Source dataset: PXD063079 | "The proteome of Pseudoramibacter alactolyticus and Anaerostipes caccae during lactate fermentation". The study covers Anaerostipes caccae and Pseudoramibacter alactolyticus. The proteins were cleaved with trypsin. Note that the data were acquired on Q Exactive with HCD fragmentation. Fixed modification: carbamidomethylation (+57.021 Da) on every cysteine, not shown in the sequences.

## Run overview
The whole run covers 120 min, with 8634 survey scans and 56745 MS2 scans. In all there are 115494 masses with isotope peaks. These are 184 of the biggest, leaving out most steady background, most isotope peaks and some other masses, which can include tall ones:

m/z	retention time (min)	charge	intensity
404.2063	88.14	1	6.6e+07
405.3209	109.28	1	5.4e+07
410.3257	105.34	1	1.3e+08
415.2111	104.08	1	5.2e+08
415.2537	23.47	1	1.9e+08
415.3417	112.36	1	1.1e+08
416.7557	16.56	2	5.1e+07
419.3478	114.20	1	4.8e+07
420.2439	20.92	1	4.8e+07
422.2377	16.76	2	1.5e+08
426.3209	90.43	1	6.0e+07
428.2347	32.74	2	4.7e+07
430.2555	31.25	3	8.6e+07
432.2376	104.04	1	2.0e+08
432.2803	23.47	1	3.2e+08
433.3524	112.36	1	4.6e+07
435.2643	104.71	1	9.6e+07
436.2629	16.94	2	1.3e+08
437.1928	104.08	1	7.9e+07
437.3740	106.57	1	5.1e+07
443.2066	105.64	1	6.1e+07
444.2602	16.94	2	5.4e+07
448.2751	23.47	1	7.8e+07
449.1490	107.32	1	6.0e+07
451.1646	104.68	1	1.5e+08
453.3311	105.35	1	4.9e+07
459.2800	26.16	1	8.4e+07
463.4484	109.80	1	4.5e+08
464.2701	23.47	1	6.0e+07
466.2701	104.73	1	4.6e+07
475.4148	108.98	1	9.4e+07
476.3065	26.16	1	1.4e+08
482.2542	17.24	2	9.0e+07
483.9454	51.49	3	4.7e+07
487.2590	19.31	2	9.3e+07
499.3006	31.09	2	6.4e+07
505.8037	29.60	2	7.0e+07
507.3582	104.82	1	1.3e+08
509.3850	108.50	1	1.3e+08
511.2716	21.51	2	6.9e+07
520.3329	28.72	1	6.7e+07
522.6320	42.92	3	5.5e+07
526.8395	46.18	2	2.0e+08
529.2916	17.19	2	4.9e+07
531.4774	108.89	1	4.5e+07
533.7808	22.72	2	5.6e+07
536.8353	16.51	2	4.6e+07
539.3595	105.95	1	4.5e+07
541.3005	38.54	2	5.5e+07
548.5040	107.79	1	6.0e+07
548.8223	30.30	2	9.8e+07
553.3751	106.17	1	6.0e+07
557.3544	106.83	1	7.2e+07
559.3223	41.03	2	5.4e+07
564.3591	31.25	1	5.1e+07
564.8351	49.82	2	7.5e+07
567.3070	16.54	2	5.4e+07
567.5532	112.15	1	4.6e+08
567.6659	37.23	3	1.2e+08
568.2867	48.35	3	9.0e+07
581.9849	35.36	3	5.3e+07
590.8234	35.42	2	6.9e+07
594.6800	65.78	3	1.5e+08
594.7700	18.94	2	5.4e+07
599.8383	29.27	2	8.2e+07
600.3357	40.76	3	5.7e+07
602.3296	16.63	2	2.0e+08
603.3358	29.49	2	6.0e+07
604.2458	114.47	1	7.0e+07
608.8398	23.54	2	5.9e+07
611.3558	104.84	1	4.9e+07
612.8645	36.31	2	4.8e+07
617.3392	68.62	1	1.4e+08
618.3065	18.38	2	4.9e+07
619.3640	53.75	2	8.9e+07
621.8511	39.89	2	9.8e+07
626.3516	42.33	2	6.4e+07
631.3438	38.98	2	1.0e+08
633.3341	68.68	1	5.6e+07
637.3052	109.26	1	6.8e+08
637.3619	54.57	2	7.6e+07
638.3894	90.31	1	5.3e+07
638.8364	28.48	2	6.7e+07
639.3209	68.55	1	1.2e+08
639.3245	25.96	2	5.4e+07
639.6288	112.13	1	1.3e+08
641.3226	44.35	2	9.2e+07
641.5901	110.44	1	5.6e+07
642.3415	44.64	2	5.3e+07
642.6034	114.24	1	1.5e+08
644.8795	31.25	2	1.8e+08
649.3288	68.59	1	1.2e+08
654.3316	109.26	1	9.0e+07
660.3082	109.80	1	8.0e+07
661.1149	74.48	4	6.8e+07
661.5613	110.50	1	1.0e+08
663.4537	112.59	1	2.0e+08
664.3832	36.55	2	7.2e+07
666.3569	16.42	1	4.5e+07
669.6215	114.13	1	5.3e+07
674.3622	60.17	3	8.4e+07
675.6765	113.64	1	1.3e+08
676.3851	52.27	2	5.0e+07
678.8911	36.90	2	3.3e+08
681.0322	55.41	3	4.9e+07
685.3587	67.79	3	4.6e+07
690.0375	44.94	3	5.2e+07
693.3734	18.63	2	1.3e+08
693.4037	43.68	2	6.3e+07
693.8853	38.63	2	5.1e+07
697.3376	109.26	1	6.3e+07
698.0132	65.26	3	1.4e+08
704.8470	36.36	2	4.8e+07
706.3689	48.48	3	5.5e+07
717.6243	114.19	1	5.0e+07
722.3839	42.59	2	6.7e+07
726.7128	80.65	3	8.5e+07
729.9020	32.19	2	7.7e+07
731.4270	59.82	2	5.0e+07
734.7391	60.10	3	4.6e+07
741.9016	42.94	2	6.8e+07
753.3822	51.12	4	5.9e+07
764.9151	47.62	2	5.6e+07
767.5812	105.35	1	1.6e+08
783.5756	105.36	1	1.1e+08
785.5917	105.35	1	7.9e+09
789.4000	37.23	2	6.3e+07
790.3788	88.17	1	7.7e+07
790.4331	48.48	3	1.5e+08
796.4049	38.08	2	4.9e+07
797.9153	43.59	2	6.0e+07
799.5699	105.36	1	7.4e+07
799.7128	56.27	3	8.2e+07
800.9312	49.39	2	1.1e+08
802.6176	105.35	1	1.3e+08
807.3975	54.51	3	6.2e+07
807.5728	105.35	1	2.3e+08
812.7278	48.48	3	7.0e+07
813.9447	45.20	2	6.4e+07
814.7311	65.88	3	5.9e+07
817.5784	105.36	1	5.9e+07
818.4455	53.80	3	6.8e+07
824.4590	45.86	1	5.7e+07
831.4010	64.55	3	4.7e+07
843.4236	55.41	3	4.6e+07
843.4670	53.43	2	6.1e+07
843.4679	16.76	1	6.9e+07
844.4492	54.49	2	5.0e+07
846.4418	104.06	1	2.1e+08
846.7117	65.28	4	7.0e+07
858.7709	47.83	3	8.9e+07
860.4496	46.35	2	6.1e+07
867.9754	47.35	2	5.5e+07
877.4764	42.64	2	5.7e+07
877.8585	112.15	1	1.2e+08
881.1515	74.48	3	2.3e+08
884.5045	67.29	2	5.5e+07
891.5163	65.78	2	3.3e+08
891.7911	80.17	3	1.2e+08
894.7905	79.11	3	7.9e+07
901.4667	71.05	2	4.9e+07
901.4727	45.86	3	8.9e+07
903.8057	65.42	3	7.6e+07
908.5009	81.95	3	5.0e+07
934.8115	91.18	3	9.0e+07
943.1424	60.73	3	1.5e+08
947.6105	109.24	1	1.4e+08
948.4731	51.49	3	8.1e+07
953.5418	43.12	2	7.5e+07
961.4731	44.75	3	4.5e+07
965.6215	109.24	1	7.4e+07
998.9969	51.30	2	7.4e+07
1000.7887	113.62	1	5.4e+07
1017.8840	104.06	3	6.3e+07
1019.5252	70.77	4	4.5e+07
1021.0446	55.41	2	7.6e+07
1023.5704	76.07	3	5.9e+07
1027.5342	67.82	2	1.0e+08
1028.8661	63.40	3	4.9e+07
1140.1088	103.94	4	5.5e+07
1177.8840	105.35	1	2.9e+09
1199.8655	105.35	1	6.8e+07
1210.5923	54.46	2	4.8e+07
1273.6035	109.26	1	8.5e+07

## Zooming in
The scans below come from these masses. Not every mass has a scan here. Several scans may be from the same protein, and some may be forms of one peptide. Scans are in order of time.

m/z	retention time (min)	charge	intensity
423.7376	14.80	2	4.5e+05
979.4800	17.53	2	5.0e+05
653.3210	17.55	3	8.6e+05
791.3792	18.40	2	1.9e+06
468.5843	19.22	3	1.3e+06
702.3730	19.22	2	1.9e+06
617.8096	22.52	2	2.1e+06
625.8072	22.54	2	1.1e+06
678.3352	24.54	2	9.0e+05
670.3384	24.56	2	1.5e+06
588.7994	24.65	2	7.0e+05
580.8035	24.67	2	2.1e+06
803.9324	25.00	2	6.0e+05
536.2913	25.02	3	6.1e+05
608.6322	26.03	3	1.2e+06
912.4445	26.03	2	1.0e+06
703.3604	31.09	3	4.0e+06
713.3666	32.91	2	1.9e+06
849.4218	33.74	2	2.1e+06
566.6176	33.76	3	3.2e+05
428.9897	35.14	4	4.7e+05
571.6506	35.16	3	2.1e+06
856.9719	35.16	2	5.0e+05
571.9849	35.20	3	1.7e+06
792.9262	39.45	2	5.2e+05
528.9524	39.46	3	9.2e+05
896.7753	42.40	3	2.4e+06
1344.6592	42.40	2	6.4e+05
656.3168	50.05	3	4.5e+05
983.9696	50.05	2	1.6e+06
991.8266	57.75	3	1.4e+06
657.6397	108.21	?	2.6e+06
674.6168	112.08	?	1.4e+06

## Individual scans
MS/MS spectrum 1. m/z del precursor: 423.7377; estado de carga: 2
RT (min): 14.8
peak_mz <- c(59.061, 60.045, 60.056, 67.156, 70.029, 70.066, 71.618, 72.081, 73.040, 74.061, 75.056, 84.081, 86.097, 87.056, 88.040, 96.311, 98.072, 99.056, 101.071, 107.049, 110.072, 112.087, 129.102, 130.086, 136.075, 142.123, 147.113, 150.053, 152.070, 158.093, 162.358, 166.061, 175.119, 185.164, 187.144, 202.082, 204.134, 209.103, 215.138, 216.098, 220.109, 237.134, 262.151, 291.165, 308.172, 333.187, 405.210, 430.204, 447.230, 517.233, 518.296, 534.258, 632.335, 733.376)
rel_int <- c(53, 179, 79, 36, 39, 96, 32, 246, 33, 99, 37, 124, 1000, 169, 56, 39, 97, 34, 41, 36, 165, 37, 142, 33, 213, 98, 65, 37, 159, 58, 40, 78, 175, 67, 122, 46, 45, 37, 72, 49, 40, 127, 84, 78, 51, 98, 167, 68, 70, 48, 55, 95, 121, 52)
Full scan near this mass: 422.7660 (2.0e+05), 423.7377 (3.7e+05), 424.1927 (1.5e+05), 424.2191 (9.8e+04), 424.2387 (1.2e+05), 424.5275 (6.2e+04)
Possible peptides:
* LTNINSGK (0.99)
Protein: Glycosyl hydrolase family 25 (HMP0721_0693, E6MFB0)
Peak labels: immonium L/I 86.097, immonium S 60.045, immonium N 87.056, y4 405.210, y1-H2O 129.102, immonium K-NH3 84.081, a2 187.144, y6 632.335, immonium T 74.061, y3 291.165, b2 215.138, y1 147.113, y5 518.296, y7 733.376, y2 204.134, y1-NH3 130.086

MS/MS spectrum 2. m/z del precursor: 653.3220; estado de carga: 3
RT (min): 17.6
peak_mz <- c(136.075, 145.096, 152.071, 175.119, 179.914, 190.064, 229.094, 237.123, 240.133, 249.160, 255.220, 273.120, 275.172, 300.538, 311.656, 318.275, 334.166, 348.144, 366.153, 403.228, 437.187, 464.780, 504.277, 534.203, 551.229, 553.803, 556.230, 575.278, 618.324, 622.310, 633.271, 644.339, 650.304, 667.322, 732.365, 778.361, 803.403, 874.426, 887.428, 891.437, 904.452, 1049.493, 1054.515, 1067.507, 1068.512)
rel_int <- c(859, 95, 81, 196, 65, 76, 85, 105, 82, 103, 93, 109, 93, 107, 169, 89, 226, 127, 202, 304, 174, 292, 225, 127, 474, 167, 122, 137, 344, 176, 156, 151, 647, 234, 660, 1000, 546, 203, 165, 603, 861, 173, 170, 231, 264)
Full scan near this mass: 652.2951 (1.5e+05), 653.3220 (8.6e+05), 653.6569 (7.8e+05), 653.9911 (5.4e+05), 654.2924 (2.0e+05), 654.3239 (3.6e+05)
Possible peptides:
* NNHANVQLYTANNTGAQK (0.99)
Protein: Glycosyl hydrolase family 25 (HMP0721_0693, E6MFB0)
Peak labels: b7 778.361, y9 904.452, immonium Y 136.075, y7 732.365, b6 650.304, b8 891.437, y8 803.403, b5 551.229, y6 618.324, y4 403.228, y10 13C 1068.512, y10 1067.507, y5 504.277, b8-NH3 874.426, b3 366.153, a6 622.310, b4 437.187, y10-H2O 1049.493, b9 1054.515, y9-NH3 887.428, b6-NH3 633.271, b5-NH3 534.203, b3-H2O 348.144, internal NTG 273.120, y2 275.172, b2 229.094

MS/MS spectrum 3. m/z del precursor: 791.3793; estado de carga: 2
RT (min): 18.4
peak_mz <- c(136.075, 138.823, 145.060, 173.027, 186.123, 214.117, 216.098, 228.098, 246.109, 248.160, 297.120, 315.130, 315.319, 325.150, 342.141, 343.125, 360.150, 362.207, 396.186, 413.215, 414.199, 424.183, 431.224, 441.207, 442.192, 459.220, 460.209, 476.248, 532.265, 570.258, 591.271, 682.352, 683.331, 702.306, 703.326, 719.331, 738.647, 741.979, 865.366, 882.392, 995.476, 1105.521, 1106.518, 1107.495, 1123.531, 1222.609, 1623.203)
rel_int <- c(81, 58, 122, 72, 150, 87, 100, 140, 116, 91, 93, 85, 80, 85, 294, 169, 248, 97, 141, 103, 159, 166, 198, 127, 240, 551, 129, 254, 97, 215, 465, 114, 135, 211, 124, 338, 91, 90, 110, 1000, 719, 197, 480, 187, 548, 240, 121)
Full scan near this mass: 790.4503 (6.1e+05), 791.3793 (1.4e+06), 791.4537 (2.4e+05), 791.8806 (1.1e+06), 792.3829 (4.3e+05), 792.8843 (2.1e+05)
Possible peptides:
* SGTNVQLYQDNNTK (0.99)
Protein: Glycosyl hydrolase family 25 (HMP0721_0693, E6MFB0)
Peak labels: y7 882.392, y8 995.476, b5 459.220, y9 1123.531, b10 1106.518, y5 591.271, y6 719.331, b4-H2O 342.141, y4 476.248, b4 360.150, y10 1222.609, b5-NH3 442.192, b6-NH3 570.258, y6-NH3 702.306, a5 431.224, y9-H2O 1105.521, b4-NH3 343.125, internal NV-CO 186.123, b3-H2O 228.098, b7-NH3 683.331, b5-H2O 441.207, b2 145.060, b3 246.109, b7-H2O 682.352, y7-NH3 865.366, internal TN 216.098, y3 362.207, y2 248.160, internal NV 214.117, immonium Y 136.075

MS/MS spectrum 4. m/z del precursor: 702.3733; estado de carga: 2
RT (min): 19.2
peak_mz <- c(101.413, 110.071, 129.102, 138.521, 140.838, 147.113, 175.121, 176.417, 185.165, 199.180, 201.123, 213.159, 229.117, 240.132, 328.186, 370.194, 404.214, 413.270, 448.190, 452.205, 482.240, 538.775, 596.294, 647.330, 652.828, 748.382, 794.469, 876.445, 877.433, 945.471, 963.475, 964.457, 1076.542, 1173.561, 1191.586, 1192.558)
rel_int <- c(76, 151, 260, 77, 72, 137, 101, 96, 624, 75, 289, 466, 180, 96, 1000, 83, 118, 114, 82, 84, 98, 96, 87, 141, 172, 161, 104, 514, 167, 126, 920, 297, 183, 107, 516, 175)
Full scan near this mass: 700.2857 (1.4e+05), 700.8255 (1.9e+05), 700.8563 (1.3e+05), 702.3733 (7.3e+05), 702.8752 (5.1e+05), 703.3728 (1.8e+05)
Possible peptides:
* VLDISGATKDEGAK (0.99)
Protein: Glycosyl hydrolase family 25 (HMP0721_0693, E6MFB0)
Peak labels: b3 328.186, y10 963.475, a2 185.165, y12 1191.586, y9 876.445, b2 213.159, y2-NH3 201.123, y1-H2O 129.102, y11 1076.542, internal LD 229.117, y13^2 652.828, y7 748.382, y6 647.330, y1 147.113, y10-H2O 945.471, y4 404.214, y12-H2O 1173.561, y10^2 482.240, y11^2 538.775, y12^2 596.294

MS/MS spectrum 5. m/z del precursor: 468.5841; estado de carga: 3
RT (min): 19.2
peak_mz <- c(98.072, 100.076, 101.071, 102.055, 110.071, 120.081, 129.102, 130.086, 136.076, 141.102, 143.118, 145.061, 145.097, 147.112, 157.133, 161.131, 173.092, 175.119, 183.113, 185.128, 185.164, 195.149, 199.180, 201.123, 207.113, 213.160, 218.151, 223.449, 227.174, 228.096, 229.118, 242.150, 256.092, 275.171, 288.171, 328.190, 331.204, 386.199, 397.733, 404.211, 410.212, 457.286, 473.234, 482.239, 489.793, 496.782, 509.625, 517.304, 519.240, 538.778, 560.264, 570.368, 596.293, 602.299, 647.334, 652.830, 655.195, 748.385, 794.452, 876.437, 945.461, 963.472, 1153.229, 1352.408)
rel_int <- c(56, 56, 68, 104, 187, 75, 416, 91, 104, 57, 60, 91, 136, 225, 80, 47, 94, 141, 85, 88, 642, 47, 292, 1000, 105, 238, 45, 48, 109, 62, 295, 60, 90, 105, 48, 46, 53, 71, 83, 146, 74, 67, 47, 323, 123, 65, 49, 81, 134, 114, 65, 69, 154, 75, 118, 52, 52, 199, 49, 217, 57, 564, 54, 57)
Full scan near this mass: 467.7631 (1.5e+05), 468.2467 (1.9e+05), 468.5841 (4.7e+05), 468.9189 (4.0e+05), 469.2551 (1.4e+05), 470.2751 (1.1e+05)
The same neutral mass as scan 4, at another charge and at about the same time. Recurring here: that scan's y6, y7, y9, y10, y10^2, y11^2, y12^2 and y13^2.
Possible peptides:
* VLDISGATKDEGAK (0.99)
Protein: Glycosyl hydrolase family 25 (HMP0721_0693, E6MFB0)
Peak labels: y2-NH3 201.123, a2 185.164, y10 963.472, y1-H2O 129.102, y10^2 482.239, internal LD 229.118, b2 213.160, y1 147.112, y9 876.437, y7 748.385, y12^2 596.293, y4 404.211, internal AT-CO 145.097, y5 519.240, y6 647.334, y11^2 538.778, y3 275.171, immonium E 102.055, internal AT 173.092, y1-NH3 130.086, internal SG 145.061, y8^2 410.212, y4-H2O 386.199, y10-H2O 945.461, y13^2 652.830, b2-H2O 195.149, y10-H2O^2 473.234, b3 328.190, y2 218.151

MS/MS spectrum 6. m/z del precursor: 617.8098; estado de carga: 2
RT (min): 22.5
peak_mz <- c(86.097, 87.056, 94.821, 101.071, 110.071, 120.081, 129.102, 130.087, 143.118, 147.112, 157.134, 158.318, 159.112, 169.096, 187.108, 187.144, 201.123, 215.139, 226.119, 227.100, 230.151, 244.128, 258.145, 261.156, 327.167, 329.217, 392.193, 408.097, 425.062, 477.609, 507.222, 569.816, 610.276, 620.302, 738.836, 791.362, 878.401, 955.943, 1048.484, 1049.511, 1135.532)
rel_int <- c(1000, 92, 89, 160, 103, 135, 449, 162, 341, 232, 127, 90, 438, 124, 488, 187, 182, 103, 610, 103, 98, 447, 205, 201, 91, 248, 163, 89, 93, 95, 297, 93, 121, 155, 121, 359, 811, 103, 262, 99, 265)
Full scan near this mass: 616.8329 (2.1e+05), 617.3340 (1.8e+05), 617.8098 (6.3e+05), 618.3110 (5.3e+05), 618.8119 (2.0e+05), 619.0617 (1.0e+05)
Possible peptides:
* VSGLSGNIDMNK (0.99)
Protein: Glycosyl hydrolase family 25 (HMP0721_0693, E6MFB0)
Peak labels: immonium L/I 86.097, y8 878.401, b3-H2O 226.119, b2 187.108, y1-H2O 129.102, b3 244.128, a2 159.112, y7 791.362, y4 507.222, y11 1135.532, y1 147.112, internal SGL 258.145, y2 261.156, internal LS 201.123, y3 392.193, y1-NH3 130.087, y5 620.302, b2-H2O 169.096, immonium N 87.056

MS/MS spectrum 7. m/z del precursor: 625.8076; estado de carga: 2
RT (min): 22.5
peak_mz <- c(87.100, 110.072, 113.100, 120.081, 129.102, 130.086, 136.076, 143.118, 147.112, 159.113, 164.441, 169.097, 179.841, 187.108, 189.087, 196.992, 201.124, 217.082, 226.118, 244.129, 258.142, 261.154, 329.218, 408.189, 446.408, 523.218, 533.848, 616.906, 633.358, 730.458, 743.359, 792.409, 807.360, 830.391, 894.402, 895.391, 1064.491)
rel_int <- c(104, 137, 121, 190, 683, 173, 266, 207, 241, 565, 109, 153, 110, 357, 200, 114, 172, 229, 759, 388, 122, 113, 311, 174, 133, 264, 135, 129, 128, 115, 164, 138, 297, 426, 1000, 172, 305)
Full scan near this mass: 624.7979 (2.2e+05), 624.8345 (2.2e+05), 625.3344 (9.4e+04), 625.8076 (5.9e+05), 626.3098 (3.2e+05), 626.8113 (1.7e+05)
Compared with scan 6, the neutral mass is about 16.00 Da heavier. Shared peaks include scan 6's b2, b3, y1 and y2. Moved by the same mass: that scan's y3 to 408.189, y4 to 523.218, y7 to 807.360, y8 to 894.402.
Possible peptides:
* VSGLSGNIDM[Oxidation]NK (0.99)
Protein: Glycosyl hydrolase family 25 (HMP0721_0693, E6MFB0)
Peak labels: y8 894.402, b3-H2O 226.118, y1-H2O 129.102, a2 159.113, b3 244.129, b2 187.108, y10 1064.491, y7 807.360, y4 523.218, y1 147.112, y3 408.189, y1-NH3 130.086, internal LS 201.124, b2-H2O 169.097, internal SGL 258.142, y2 261.154

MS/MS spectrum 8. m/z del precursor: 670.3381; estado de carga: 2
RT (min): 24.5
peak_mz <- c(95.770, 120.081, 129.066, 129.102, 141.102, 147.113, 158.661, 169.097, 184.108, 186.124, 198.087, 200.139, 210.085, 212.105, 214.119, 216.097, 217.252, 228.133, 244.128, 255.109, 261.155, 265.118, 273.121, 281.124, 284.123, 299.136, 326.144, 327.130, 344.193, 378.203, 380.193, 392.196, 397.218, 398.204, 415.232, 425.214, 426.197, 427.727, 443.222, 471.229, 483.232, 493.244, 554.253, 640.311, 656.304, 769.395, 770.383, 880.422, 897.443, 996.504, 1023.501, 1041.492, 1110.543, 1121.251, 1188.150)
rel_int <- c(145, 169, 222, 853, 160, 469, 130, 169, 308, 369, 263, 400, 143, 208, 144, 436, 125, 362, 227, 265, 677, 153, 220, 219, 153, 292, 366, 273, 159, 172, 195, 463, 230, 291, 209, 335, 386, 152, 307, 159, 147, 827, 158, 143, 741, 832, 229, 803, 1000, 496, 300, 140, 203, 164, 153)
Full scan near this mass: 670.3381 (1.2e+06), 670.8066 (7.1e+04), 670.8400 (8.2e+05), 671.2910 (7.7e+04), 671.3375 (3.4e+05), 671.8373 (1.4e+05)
Possible peptides:
* AGTNVQLYTMNK (0.99)
Protein: Glycosyl hydrolase family 25 (HMP0721_0693, E6MFB0)
Peak labels: y7 897.443, y1-H2O 129.102, y6 769.395, y4 493.244, y7-NH3 880.422, y5 656.304, y2 261.155, y8 996.504, y1 147.113, y3 392.196, internal TN 216.097, internal VQ-CO 200.139, b5-NH3 426.197, internal NV-CO 186.124, b4-H2O 326.144, internal VQ 228.133, b5-H2O 425.214, b5 443.222, b4-NH3 327.130, internal GTN-H2O 255.109, internal TN-H2O 198.087, y2-NH3 244.128, b2 129.066, internal GTN 273.121, a5 415.232, b3-H2O 212.105, y9 1110.543, internal LYT 378.203, b6-NH3 554.253, internal YT 265.118, internal NV 214.119

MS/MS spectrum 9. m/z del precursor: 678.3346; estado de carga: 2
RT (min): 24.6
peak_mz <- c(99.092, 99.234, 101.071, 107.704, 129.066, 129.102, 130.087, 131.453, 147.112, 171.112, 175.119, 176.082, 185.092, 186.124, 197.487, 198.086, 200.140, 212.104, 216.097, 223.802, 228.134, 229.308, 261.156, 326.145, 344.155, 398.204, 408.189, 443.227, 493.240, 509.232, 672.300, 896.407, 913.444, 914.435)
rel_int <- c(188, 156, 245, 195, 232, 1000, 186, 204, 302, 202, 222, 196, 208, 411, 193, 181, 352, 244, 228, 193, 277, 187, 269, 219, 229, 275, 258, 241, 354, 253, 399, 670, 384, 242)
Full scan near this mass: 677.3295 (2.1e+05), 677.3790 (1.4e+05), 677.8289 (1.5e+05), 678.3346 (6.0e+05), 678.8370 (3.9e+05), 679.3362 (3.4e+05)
Compared with scan 8, this peptide measures about 15.99 Da heavier. Shared peaks include scan 8's b2, b5, y1 and y2. Shifted by that mass: scan 8's y3 to 408.189, y4 to 509.232, y5 to 672.300, y7 to 913.444.
Possible peptides:
* AGTNVQLYTM[Oxidation]NK (0.99)
Protein: Glycosyl hydrolase family 25 (HMP0721_0693, E6MFB0)
Peak labels: y1-H2O 129.102, y7-NH3 896.407, y5 672.300, y7 913.444, internal VQ-CO 200.140, y1 147.112, internal VQ 228.134, y2 261.156, y3 408.189, y4 509.232, a2 101.071, b3-H2O 212.104, b5 443.227, b2 129.066, b4 344.155, internal TN 216.097, b4-H2O 326.145, y1-NH3 130.087, internal TN-H2O 198.086

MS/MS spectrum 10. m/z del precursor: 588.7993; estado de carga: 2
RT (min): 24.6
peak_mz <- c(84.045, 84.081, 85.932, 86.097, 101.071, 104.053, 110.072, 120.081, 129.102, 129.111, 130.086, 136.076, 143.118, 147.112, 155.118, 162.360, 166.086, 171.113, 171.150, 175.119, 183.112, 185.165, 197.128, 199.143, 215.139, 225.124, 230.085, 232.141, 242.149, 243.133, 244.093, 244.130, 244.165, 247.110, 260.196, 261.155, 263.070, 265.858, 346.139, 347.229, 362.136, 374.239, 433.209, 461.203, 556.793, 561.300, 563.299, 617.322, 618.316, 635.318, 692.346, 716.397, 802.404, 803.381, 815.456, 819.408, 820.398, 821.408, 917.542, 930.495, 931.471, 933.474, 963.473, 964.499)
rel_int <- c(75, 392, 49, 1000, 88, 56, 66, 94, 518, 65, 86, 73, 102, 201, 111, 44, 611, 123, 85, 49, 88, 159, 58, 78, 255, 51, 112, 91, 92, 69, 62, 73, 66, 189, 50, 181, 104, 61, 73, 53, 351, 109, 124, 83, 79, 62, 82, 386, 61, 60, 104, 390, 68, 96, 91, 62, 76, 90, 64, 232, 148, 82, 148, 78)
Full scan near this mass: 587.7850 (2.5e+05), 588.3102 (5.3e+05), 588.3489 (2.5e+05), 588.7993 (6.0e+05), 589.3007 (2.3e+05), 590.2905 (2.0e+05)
Possible peptides:
* VM[Oxidation]DVVGGEINK (0.99)
Protein: Glycosyl hydrolase family 25 (HMP0721_0693, E6MFB0)
Peak labels: immonium L/I 86.097, y1-H2O 129.102, immonium K-NH3 84.081, y7 716.397, y6 617.322, b3 362.136, y9 930.495, y1 147.112, b2 247.110, y2 261.155, a4 433.209, y3 374.239, y8 815.456, b2-CH4SO 183.112, y1-NH3 130.086, b4 461.203, immonium E-H2O 84.045, y2-NH3 244.130, internal GGE 244.093, immonium M 104.053

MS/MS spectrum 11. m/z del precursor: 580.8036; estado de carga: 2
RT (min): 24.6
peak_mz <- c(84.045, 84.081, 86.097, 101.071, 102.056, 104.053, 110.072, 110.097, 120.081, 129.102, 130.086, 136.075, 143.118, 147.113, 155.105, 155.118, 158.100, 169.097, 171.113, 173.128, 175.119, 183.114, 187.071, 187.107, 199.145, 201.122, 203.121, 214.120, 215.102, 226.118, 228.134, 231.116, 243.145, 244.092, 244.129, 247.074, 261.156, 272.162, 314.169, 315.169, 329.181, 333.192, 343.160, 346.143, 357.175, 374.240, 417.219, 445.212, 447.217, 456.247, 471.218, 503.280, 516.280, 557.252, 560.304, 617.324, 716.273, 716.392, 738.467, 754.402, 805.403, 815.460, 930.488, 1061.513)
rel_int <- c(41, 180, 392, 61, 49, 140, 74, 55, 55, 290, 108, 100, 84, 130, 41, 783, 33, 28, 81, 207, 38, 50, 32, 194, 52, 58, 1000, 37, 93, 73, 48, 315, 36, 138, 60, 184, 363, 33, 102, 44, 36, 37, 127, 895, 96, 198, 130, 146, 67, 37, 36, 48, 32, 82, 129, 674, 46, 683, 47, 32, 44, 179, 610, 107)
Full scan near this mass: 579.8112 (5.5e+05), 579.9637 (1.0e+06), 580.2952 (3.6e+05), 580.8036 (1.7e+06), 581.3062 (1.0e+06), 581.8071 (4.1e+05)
Relative to scan 10, this peptide measures about 15.99 Da lighter. Recurring here: that scan's y1, y2, y3, y6, y7, y8 and y9. Shifted by that mass: that scan's b2 to 231.116, b3 to 346.143, b4 to 445.212.
Possible peptides:
* VMDVVGGEINK (0.99)
Protein: Glycosyl hydrolase family 25 (HMP0721_0693, E6MFB0)
Peak labels: a2 203.121, b3 346.143, y7 716.392, y6 617.324, y9 930.488, immonium L/I 86.097, y2 261.156, b2 231.116, y1-H2O 129.102, y3 374.240, internal DV-CO 187.107, internal MD 247.074, immonium K-NH3 84.081, y8 815.460, b4 445.212, immonium M 104.053, internal GGE 244.092, y1 147.113, a4 417.219, y5 560.304, internal VGGE 343.160, y1-NH3 130.086, internal DVV 314.169, internal EIN 357.175, internal DV 215.102, y2-NH3 244.129, internal VV 199.145, immonium E 102.056, internal IN 228.134, y4 503.280, immonium E-H2O 84.045, internal VGG 214.120, y2-H2O 243.145, internal GE 187.071

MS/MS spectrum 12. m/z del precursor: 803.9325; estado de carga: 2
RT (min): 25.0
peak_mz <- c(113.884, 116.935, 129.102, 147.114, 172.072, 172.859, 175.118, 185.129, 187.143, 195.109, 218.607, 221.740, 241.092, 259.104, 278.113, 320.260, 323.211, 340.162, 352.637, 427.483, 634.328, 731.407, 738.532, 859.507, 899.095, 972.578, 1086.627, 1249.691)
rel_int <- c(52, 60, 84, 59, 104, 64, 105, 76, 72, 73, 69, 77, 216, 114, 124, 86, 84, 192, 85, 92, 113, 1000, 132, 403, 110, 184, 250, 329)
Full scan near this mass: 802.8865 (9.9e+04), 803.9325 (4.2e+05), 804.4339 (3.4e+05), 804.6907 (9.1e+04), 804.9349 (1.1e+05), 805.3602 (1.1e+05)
Possible peptides:
* NGSVYNLKPASSLTR (0.99)
Protein: Glycosyl hydrolase family 25 (HMP0721_0693, E6MFB0)
Peak labels: y7 731.407, y8 859.507, y11 1249.691, y10 1086.627, b3-H2O 241.092, b4-H2O 340.162, y9 972.578, internal YN 278.113, b3 259.104, y1 175.118, b2 172.072

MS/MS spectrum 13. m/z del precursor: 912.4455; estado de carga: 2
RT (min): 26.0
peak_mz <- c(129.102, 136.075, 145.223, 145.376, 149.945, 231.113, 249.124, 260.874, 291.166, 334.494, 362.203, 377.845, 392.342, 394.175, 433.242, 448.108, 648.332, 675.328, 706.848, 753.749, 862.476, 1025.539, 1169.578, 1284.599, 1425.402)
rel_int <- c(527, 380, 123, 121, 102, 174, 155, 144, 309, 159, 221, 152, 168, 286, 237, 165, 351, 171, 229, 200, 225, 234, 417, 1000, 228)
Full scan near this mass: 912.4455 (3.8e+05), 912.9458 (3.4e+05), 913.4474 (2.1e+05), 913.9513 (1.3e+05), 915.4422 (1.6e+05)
Possible peptides:
* FTYKDGSYTITNAASGK (0.99)
Protein: Glycosyl hydrolase family 25 (HMP0721_0693, E6MFB0)
Peak labels: y13 1284.599, y1-H2O 129.102, y12 1169.578, immonium Y 136.075, y7 648.332, y3 291.166, b3-H2O 394.175, y5 433.242, y10 1025.539, y14^2 706.848, y9 862.476, y4 362.203, b2-H2O 231.113, b2 249.124

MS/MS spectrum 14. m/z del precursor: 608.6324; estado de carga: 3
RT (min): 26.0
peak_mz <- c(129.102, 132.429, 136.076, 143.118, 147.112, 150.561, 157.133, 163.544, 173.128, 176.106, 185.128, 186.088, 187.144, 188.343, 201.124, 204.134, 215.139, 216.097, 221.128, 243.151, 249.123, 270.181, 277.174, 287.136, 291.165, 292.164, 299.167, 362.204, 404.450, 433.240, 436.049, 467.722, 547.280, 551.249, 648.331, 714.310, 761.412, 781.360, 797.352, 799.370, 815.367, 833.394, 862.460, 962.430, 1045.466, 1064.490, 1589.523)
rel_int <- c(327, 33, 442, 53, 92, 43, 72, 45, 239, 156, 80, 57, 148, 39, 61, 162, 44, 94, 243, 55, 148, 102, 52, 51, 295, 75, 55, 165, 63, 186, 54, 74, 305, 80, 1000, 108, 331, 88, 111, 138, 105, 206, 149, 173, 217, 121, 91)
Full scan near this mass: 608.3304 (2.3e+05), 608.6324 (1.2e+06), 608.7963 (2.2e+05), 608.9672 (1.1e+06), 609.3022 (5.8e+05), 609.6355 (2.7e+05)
The same neutral mass as scan 13, in a different charge state and at about the same time. Recurring here: scan 13's b2, y3, y4, y5, y7 and y9.
Possible peptides:
* FTYKDGSYTITNAASGK (0.99)
Protein: Glycosyl hydrolase family 25 (HMP0721_0693, E6MFB0)
Peak labels: y7 648.331, immonium Y 136.076, y8 761.412, y1-H2O 129.102, y6 547.280, y3 291.165, a2 221.128, b9-H2O 1045.466, y5 433.240, b8 962.430, y4 362.204, y2 204.134, y9 862.460, internal TI-CO 187.144, b2 249.123, b7 799.370, internal TN 216.097, y1 147.112, b7-H2O 781.360, internal YK 292.164, internal NA 186.088, internal TNA 287.136, internal TI 215.139

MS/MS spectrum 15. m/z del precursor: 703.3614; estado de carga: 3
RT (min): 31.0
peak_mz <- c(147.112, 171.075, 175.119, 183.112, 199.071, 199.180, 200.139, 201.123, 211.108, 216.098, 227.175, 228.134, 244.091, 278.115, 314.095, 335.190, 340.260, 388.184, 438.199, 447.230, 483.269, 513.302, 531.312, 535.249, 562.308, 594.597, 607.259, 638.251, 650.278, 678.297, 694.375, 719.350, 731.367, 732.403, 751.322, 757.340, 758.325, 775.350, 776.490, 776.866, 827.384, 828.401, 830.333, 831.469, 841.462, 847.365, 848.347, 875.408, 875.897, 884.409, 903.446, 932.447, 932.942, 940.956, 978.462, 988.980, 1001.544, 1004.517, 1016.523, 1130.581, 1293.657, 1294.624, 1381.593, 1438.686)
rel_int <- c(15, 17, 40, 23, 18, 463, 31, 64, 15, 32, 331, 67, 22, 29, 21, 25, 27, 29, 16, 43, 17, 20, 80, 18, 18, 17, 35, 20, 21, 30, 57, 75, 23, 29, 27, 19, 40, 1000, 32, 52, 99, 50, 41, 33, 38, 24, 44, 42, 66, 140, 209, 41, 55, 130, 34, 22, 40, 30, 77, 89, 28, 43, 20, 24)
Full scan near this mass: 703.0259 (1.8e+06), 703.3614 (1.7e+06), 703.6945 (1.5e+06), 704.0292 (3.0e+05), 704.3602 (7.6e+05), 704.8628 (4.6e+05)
Possible peptides:
* LLLNTDGSYNLKPACSNAR with an M+1 precursor (0.99)
Protein: Glycosyl hydrolase family 25 (HMP0721_0693, E6MFB0)
Peak labels: y7 775.350, a2 199.180, b2 227.175, y8 903.446, y16^2 884.409, y17^2 940.956, y15^2 827.384, y10 1130.581, y9 1016.523, y13^2 719.350, internal LN 228.134, y16-NH3^2 875.897, y17-NH3^2 13C 932.942, y14^2 776.866, y4 447.230, y16-H2O^2 875.408, y17-NH3^2 932.447, y1 175.119, y7-NH3 758.325, y5 607.259, internal NT 216.098, internal LN-CO 200.139, y6 678.297, internal YN 278.115, y7^2 388.184, b3 340.260, y18-NH3^2 988.980, y7-H2O 757.340

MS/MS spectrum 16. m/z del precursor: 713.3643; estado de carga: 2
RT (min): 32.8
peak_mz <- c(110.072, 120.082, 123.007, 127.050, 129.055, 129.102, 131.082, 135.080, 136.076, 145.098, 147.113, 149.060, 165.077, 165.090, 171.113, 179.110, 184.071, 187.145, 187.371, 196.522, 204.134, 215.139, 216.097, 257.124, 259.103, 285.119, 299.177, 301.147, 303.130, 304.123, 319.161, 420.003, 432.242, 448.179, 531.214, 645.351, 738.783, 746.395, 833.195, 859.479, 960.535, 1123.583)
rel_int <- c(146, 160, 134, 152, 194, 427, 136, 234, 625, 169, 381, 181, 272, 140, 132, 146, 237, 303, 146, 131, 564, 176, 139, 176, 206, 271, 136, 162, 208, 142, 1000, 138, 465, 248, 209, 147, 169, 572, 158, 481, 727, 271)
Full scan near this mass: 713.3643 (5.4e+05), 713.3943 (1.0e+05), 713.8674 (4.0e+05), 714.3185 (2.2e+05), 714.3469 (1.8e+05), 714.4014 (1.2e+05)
Possible peptides:
* GSGTYTITNVLN[Deamidated]GK (0.99)
Protein: Glycosyl hydrolase family 25 (HMP0721_0693, E6MFB0)
Peak labels: y3 319.161, y9 960.535, immonium Y 136.076, y7 746.395, y2 204.134, y8 859.479, y4 432.242, y1-H2O 129.102, y1 147.113, internal TI-CO 187.145, y10 1123.583, b4-H2O 285.119, b5-H2O 448.179, b3-H2O 184.071, b4 303.130, internal TI 215.139, y3-H2O 301.147, b2-H2O 127.050, y6 645.351, internal TN 216.097

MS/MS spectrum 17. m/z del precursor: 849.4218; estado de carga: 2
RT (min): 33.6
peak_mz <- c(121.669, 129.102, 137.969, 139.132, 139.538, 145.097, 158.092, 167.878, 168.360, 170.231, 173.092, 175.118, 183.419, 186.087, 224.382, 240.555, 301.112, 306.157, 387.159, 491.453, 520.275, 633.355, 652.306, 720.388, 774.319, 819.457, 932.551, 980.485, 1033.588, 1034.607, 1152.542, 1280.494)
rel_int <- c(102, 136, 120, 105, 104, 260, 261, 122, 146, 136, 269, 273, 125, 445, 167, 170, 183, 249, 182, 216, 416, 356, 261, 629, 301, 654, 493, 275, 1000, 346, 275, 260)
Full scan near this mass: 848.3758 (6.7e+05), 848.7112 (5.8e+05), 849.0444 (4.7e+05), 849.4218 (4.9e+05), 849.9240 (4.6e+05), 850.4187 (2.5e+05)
Possible peptides:
* NADNSYTIVSLTNASK (0.99)
Protein: Glycosyl hydrolase family 25 (HMP0721_0693, E6MFB0)
Peak labels: y10 1033.588, y8 819.457, y7 720.388, y9 932.551, b2 186.087, y5 520.275, y6 633.355, a2 158.092, b3 301.112, y1-H2O 129.102

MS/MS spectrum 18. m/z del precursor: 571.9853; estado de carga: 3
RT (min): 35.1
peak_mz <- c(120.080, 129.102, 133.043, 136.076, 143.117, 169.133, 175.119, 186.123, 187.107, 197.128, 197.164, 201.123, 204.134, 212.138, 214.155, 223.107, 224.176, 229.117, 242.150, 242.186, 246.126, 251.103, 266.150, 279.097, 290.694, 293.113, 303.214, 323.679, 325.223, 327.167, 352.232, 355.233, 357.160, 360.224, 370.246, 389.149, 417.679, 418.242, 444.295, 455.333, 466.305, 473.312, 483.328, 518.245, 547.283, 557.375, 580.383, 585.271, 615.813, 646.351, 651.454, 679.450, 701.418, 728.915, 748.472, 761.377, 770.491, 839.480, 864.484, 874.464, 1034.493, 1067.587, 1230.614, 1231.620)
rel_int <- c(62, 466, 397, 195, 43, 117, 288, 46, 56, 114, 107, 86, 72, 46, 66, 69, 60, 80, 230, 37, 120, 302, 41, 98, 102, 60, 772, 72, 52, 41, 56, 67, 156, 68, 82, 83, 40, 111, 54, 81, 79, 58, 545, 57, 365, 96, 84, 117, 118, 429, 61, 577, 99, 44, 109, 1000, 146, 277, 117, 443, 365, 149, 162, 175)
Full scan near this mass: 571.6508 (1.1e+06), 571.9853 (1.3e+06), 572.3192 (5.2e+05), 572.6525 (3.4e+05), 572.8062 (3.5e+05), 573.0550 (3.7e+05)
Possible peptides:
* KLQLPVCIDVEDKR with an M+1 precursor (0.99)
Protein: Glycosyl hydrolase family 25 (HMP0721_0693, E6MFB0)
Peak labels: y6 761.377, y2 303.214, b6 679.450, b4 483.328, y7 874.464, y5 646.351, immonium C(cam) 133.043, y4 547.283, y8 1034.493, y1 175.119, b7 839.480, internal LQ 242.150, y10 13C 1231.620, y10 1230.614, internal PVC 357.160, b9 1067.587, y10^2 615.813, internal PVCID 585.271, internal PV-CO 169.133, internal PV 197.128, y3 418.242, b5^2 290.694, internal ID-CO 201.123, b5 580.383, internal CID 389.149, b3 370.246, a4 455.333, internal ID 229.117, b4-NH3 466.305, y5^2 323.679, internal LQL 355.233, internal LQ-CO 214.155, a6 651.454, b2-H2O 224.176, b3-H2O 352.232, b2 242.186

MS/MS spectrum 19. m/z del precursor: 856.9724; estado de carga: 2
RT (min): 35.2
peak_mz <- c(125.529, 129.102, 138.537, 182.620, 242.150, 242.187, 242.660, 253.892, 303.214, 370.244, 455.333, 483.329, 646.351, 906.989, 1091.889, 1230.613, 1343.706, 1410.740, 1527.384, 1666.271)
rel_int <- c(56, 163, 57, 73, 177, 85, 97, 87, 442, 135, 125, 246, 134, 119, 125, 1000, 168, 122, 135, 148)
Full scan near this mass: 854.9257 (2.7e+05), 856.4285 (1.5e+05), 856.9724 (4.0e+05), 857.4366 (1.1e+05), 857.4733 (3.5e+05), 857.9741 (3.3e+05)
Possible peptides:
* KLQLPVCIDVEDKR (0.90)
Protein: Glycosyl hydrolase family 25 (HMP0721_0693, E6MFB0)
Peak labels: y10 1230.613, y2 303.214, b4 483.329, internal LQ 242.150, y11 1343.706, b3 370.244, y5 646.351, a4 455.333, b12 1410.740, b2 242.187

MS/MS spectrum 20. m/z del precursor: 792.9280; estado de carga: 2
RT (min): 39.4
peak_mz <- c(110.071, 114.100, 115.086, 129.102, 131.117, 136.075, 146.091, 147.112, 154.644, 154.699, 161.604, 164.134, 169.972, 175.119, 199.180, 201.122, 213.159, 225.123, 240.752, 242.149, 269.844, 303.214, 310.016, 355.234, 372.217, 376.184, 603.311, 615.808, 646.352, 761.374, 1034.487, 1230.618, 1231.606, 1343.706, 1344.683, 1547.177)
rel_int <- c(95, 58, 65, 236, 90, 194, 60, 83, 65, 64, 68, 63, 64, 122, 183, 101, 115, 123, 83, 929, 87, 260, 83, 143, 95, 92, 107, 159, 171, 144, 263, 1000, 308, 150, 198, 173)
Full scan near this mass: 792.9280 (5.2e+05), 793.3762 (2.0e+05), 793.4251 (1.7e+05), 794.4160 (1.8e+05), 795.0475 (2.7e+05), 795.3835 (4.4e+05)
Compared with scan 19, this peptide measures about 128.09 Da lighter. Shared peaks include that scan's y2, y5, y10 and y11. Shifted by that mass: scan 19's b3 to 242.149 (b2 here), b4 to 355.234 (b3 here).
Possible peptides:
* LQLPVCIDVEDKR (0.99)
Protein: Glycosyl hydrolase family 25 (HMP0721_0693, E6MFB0)
Peak labels: y10 1230.618, b2 242.149, y8 1034.487, y2 303.214, y5 646.352, y10^2 615.808, y11 1343.706, y6 761.374, b3 355.234, b2-NH3 225.123, y1 175.119

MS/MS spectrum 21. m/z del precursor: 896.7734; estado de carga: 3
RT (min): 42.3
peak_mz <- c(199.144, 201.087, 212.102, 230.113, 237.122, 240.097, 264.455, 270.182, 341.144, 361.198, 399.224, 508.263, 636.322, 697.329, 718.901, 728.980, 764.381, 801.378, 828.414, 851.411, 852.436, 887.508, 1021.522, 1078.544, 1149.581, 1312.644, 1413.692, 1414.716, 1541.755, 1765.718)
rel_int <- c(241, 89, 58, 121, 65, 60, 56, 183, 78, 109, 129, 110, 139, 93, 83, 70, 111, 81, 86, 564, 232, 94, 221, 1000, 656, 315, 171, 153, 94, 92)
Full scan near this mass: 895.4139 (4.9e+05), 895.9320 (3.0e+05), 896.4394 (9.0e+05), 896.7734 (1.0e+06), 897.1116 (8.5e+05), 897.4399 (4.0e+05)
Possible peptides:
* VVAESATSTATQQTYAGGISQQFWR with an M+1 precursor (0.98)
Protein: Glycosyl hydrolase family 25 (HMP0721_0693, E6MFB0)
Peak labels: y9 1078.544, y10 1149.581, y6 851.411, y11 1312.644, b2 199.144, y8 1021.522, b3 270.182, y12 1413.692, y4 636.322, b4 399.224, internal TQ 230.113, y5 764.381, y3 508.263, y2 361.198, y13 1541.755, internal AE 201.087, b9-H2O 828.414, internal TQ-H2O 212.102

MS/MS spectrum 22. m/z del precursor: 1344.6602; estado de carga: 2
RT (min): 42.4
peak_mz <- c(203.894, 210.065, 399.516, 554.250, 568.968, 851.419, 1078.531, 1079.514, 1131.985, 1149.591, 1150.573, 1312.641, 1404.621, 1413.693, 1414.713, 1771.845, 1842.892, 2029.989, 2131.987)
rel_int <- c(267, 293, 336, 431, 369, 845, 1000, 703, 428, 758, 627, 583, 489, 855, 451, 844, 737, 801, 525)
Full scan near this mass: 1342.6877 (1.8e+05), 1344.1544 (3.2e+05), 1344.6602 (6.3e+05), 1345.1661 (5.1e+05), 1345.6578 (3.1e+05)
Possible peptides:
* VVAESATSTATQQTYAGGISQQFWR with an M+1 precursor (0.60)
* VVAESATSTATQ[Deamidated]QTYAGGISQQFWR (0.15)
* VVAESATSTATQQ[Deamidated]TYAGGISQQFWR (0.15)
The extra dalton could be deamidation or an isotope peak.
Protein: Glycosyl hydrolase family 25 (HMP0721_0693, E6MFB0)
Peak labels for the first candidate: y9 1078.531, y12 1413.693, y6 851.419, y18 2029.989, y10 1149.591, y11 1312.641

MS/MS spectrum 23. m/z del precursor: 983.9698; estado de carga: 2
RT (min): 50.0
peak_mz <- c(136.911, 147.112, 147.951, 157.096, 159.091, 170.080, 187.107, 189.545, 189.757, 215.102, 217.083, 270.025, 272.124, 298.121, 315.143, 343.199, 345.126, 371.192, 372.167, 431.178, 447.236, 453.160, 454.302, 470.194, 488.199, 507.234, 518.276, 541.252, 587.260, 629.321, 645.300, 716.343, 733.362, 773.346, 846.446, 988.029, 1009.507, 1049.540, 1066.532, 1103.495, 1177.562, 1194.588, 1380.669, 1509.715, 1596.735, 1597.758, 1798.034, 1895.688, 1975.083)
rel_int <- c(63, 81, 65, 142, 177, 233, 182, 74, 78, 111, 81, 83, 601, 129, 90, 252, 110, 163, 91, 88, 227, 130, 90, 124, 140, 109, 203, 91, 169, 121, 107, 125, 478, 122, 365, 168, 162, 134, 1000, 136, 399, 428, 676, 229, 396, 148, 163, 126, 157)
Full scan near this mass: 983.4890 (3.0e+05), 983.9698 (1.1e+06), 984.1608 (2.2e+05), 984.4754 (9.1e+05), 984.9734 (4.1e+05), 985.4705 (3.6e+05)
Possible peptides:
* GVDVSEWQGYISQANWK (0.99)
Protein: Glycosyl hydrolase family 25 (HMP0721_0693, E6MFB0)
Peak labels: y9 1066.532, y11 1380.669, b3 272.124, y6 733.362, y10 1194.588, y10-NH3 1177.562, y13 1596.735, y7 846.446, a4 343.199, y12 1509.715, y3 447.236, y4 518.276, internal VS 187.107, immonium W 159.091, b6 587.260, b4 371.192, y8 1009.507, b2 157.096, b7 773.346, internal VD 215.102, internal WQG 372.167, internal WQ 315.143, internal DVSE 431.178, internal SE 217.083, y1 147.112

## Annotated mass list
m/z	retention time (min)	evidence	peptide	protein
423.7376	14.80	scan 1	LTNINSGK	Glycosyl hydrolase family 25 (E6MFB0)
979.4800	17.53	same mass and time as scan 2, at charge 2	NNHANVQLYTANNTGAQK	Glycosyl hydrolase family 25 (E6MFB0)
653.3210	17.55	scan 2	NNHANVQLYTANNTGAQK	Glycosyl hydrolase family 25 (E6MFB0)
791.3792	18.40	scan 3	SGTNVQLYQDNNTK	Glycosyl hydrolase family 25 (E6MFB0)
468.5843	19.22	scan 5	VLDISGATKDEGAK	Glycosyl hydrolase family 25 (E6MFB0)
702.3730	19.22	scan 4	VLDISGATKDEGAK	Glycosyl hydrolase family 25 (E6MFB0)
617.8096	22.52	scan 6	VSGLSGNIDMNK	Glycosyl hydrolase family 25 (E6MFB0)
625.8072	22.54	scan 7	VSGLSGNIDM[Oxidation]NK	Glycosyl hydrolase family 25 (E6MFB0)
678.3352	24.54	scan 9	AGTNVQLYTM[Oxidation]NK	Glycosyl hydrolase family 25 (E6MFB0)
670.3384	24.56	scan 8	AGTNVQLYTMNK	Glycosyl hydrolase family 25 (E6MFB0)
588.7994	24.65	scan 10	VM[Oxidation]DVVGGEINK	Glycosyl hydrolase family 25 (E6MFB0)
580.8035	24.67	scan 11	VMDVVGGEINK	Glycosyl hydrolase family 25 (E6MFB0)
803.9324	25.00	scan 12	NGSVYNLKPASSLTR	Glycosyl hydrolase family 25 (E6MFB0)
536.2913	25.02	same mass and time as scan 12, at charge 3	NGSVYNLKPASSLTR	Glycosyl hydrolase family 25 (E6MFB0)
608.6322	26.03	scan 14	FTYKDGSYTITNAASGK	Glycosyl hydrolase family 25 (E6MFB0)
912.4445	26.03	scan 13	FTYKDGSYTITNAASGK	Glycosyl hydrolase family 25 (E6MFB0)
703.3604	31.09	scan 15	LLLNTDGSYNLKPACSNAR with an M+1 precursor	Glycosyl hydrolase family 25 (E6MFB0)
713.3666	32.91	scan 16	GSGTYTITNVLN[Deamidated]GK	Glycosyl hydrolase family 25 (E6MFB0)
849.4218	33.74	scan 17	NADNSYTIVSLTNASK	Glycosyl hydrolase family 25 (E6MFB0)
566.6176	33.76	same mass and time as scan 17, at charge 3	NADNSYTIVSLTNASK	Glycosyl hydrolase family 25 (E6MFB0)
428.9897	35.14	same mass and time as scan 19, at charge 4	KLQLPVCIDVEDKR	Glycosyl hydrolase family 25 (E6MFB0)
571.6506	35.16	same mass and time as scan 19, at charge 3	KLQLPVCIDVEDKR	Glycosyl hydrolase family 25 (E6MFB0)
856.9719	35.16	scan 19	KLQLPVCIDVEDKR	Glycosyl hydrolase family 25 (E6MFB0)
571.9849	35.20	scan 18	KLQLPVCIDVEDKR with an M+1 precursor	Glycosyl hydrolase family 25 (E6MFB0)
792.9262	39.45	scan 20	LQLPVCIDVEDKR	Glycosyl hydrolase family 25 (E6MFB0)
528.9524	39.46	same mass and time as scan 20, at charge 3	LQLPVCIDVEDKR	Glycosyl hydrolase family 25 (E6MFB0)
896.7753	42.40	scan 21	VVAESATSTATQQTYAGGISQQFWR with an M+1 precursor	Glycosyl hydrolase family 25 (E6MFB0)
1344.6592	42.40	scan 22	VVAESATSTATQQTYAGGISQQFWR with an M+1 precursor (uncertain)	Glycosyl hydrolase family 25 (E6MFB0)
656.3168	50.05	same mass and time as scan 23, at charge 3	GVDVSEWQGYISQANWK	Glycosyl hydrolase family 25 (E6MFB0)
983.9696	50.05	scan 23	GVDVSEWQGYISQANWK	Glycosyl hydrolase family 25 (E6MFB0)
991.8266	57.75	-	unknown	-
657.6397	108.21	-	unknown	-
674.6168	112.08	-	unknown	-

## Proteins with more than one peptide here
- Scans 1, 2, 3, 4, 5, 6, 7, 8, 9, 10, 11, 12, 13, 14, 15, 16, 17, 18, 19, 20, 21, 22 and 23: 16 peptides of Glycosyl hydrolase family 25 (HMP0721_0693, E6MFB0). These scans cover residues 83-126, 184-197, 256-267, 298-347, 380-408, 480-495, 552-569, 590-606, 677-690 and 772-783 of its 788 residues.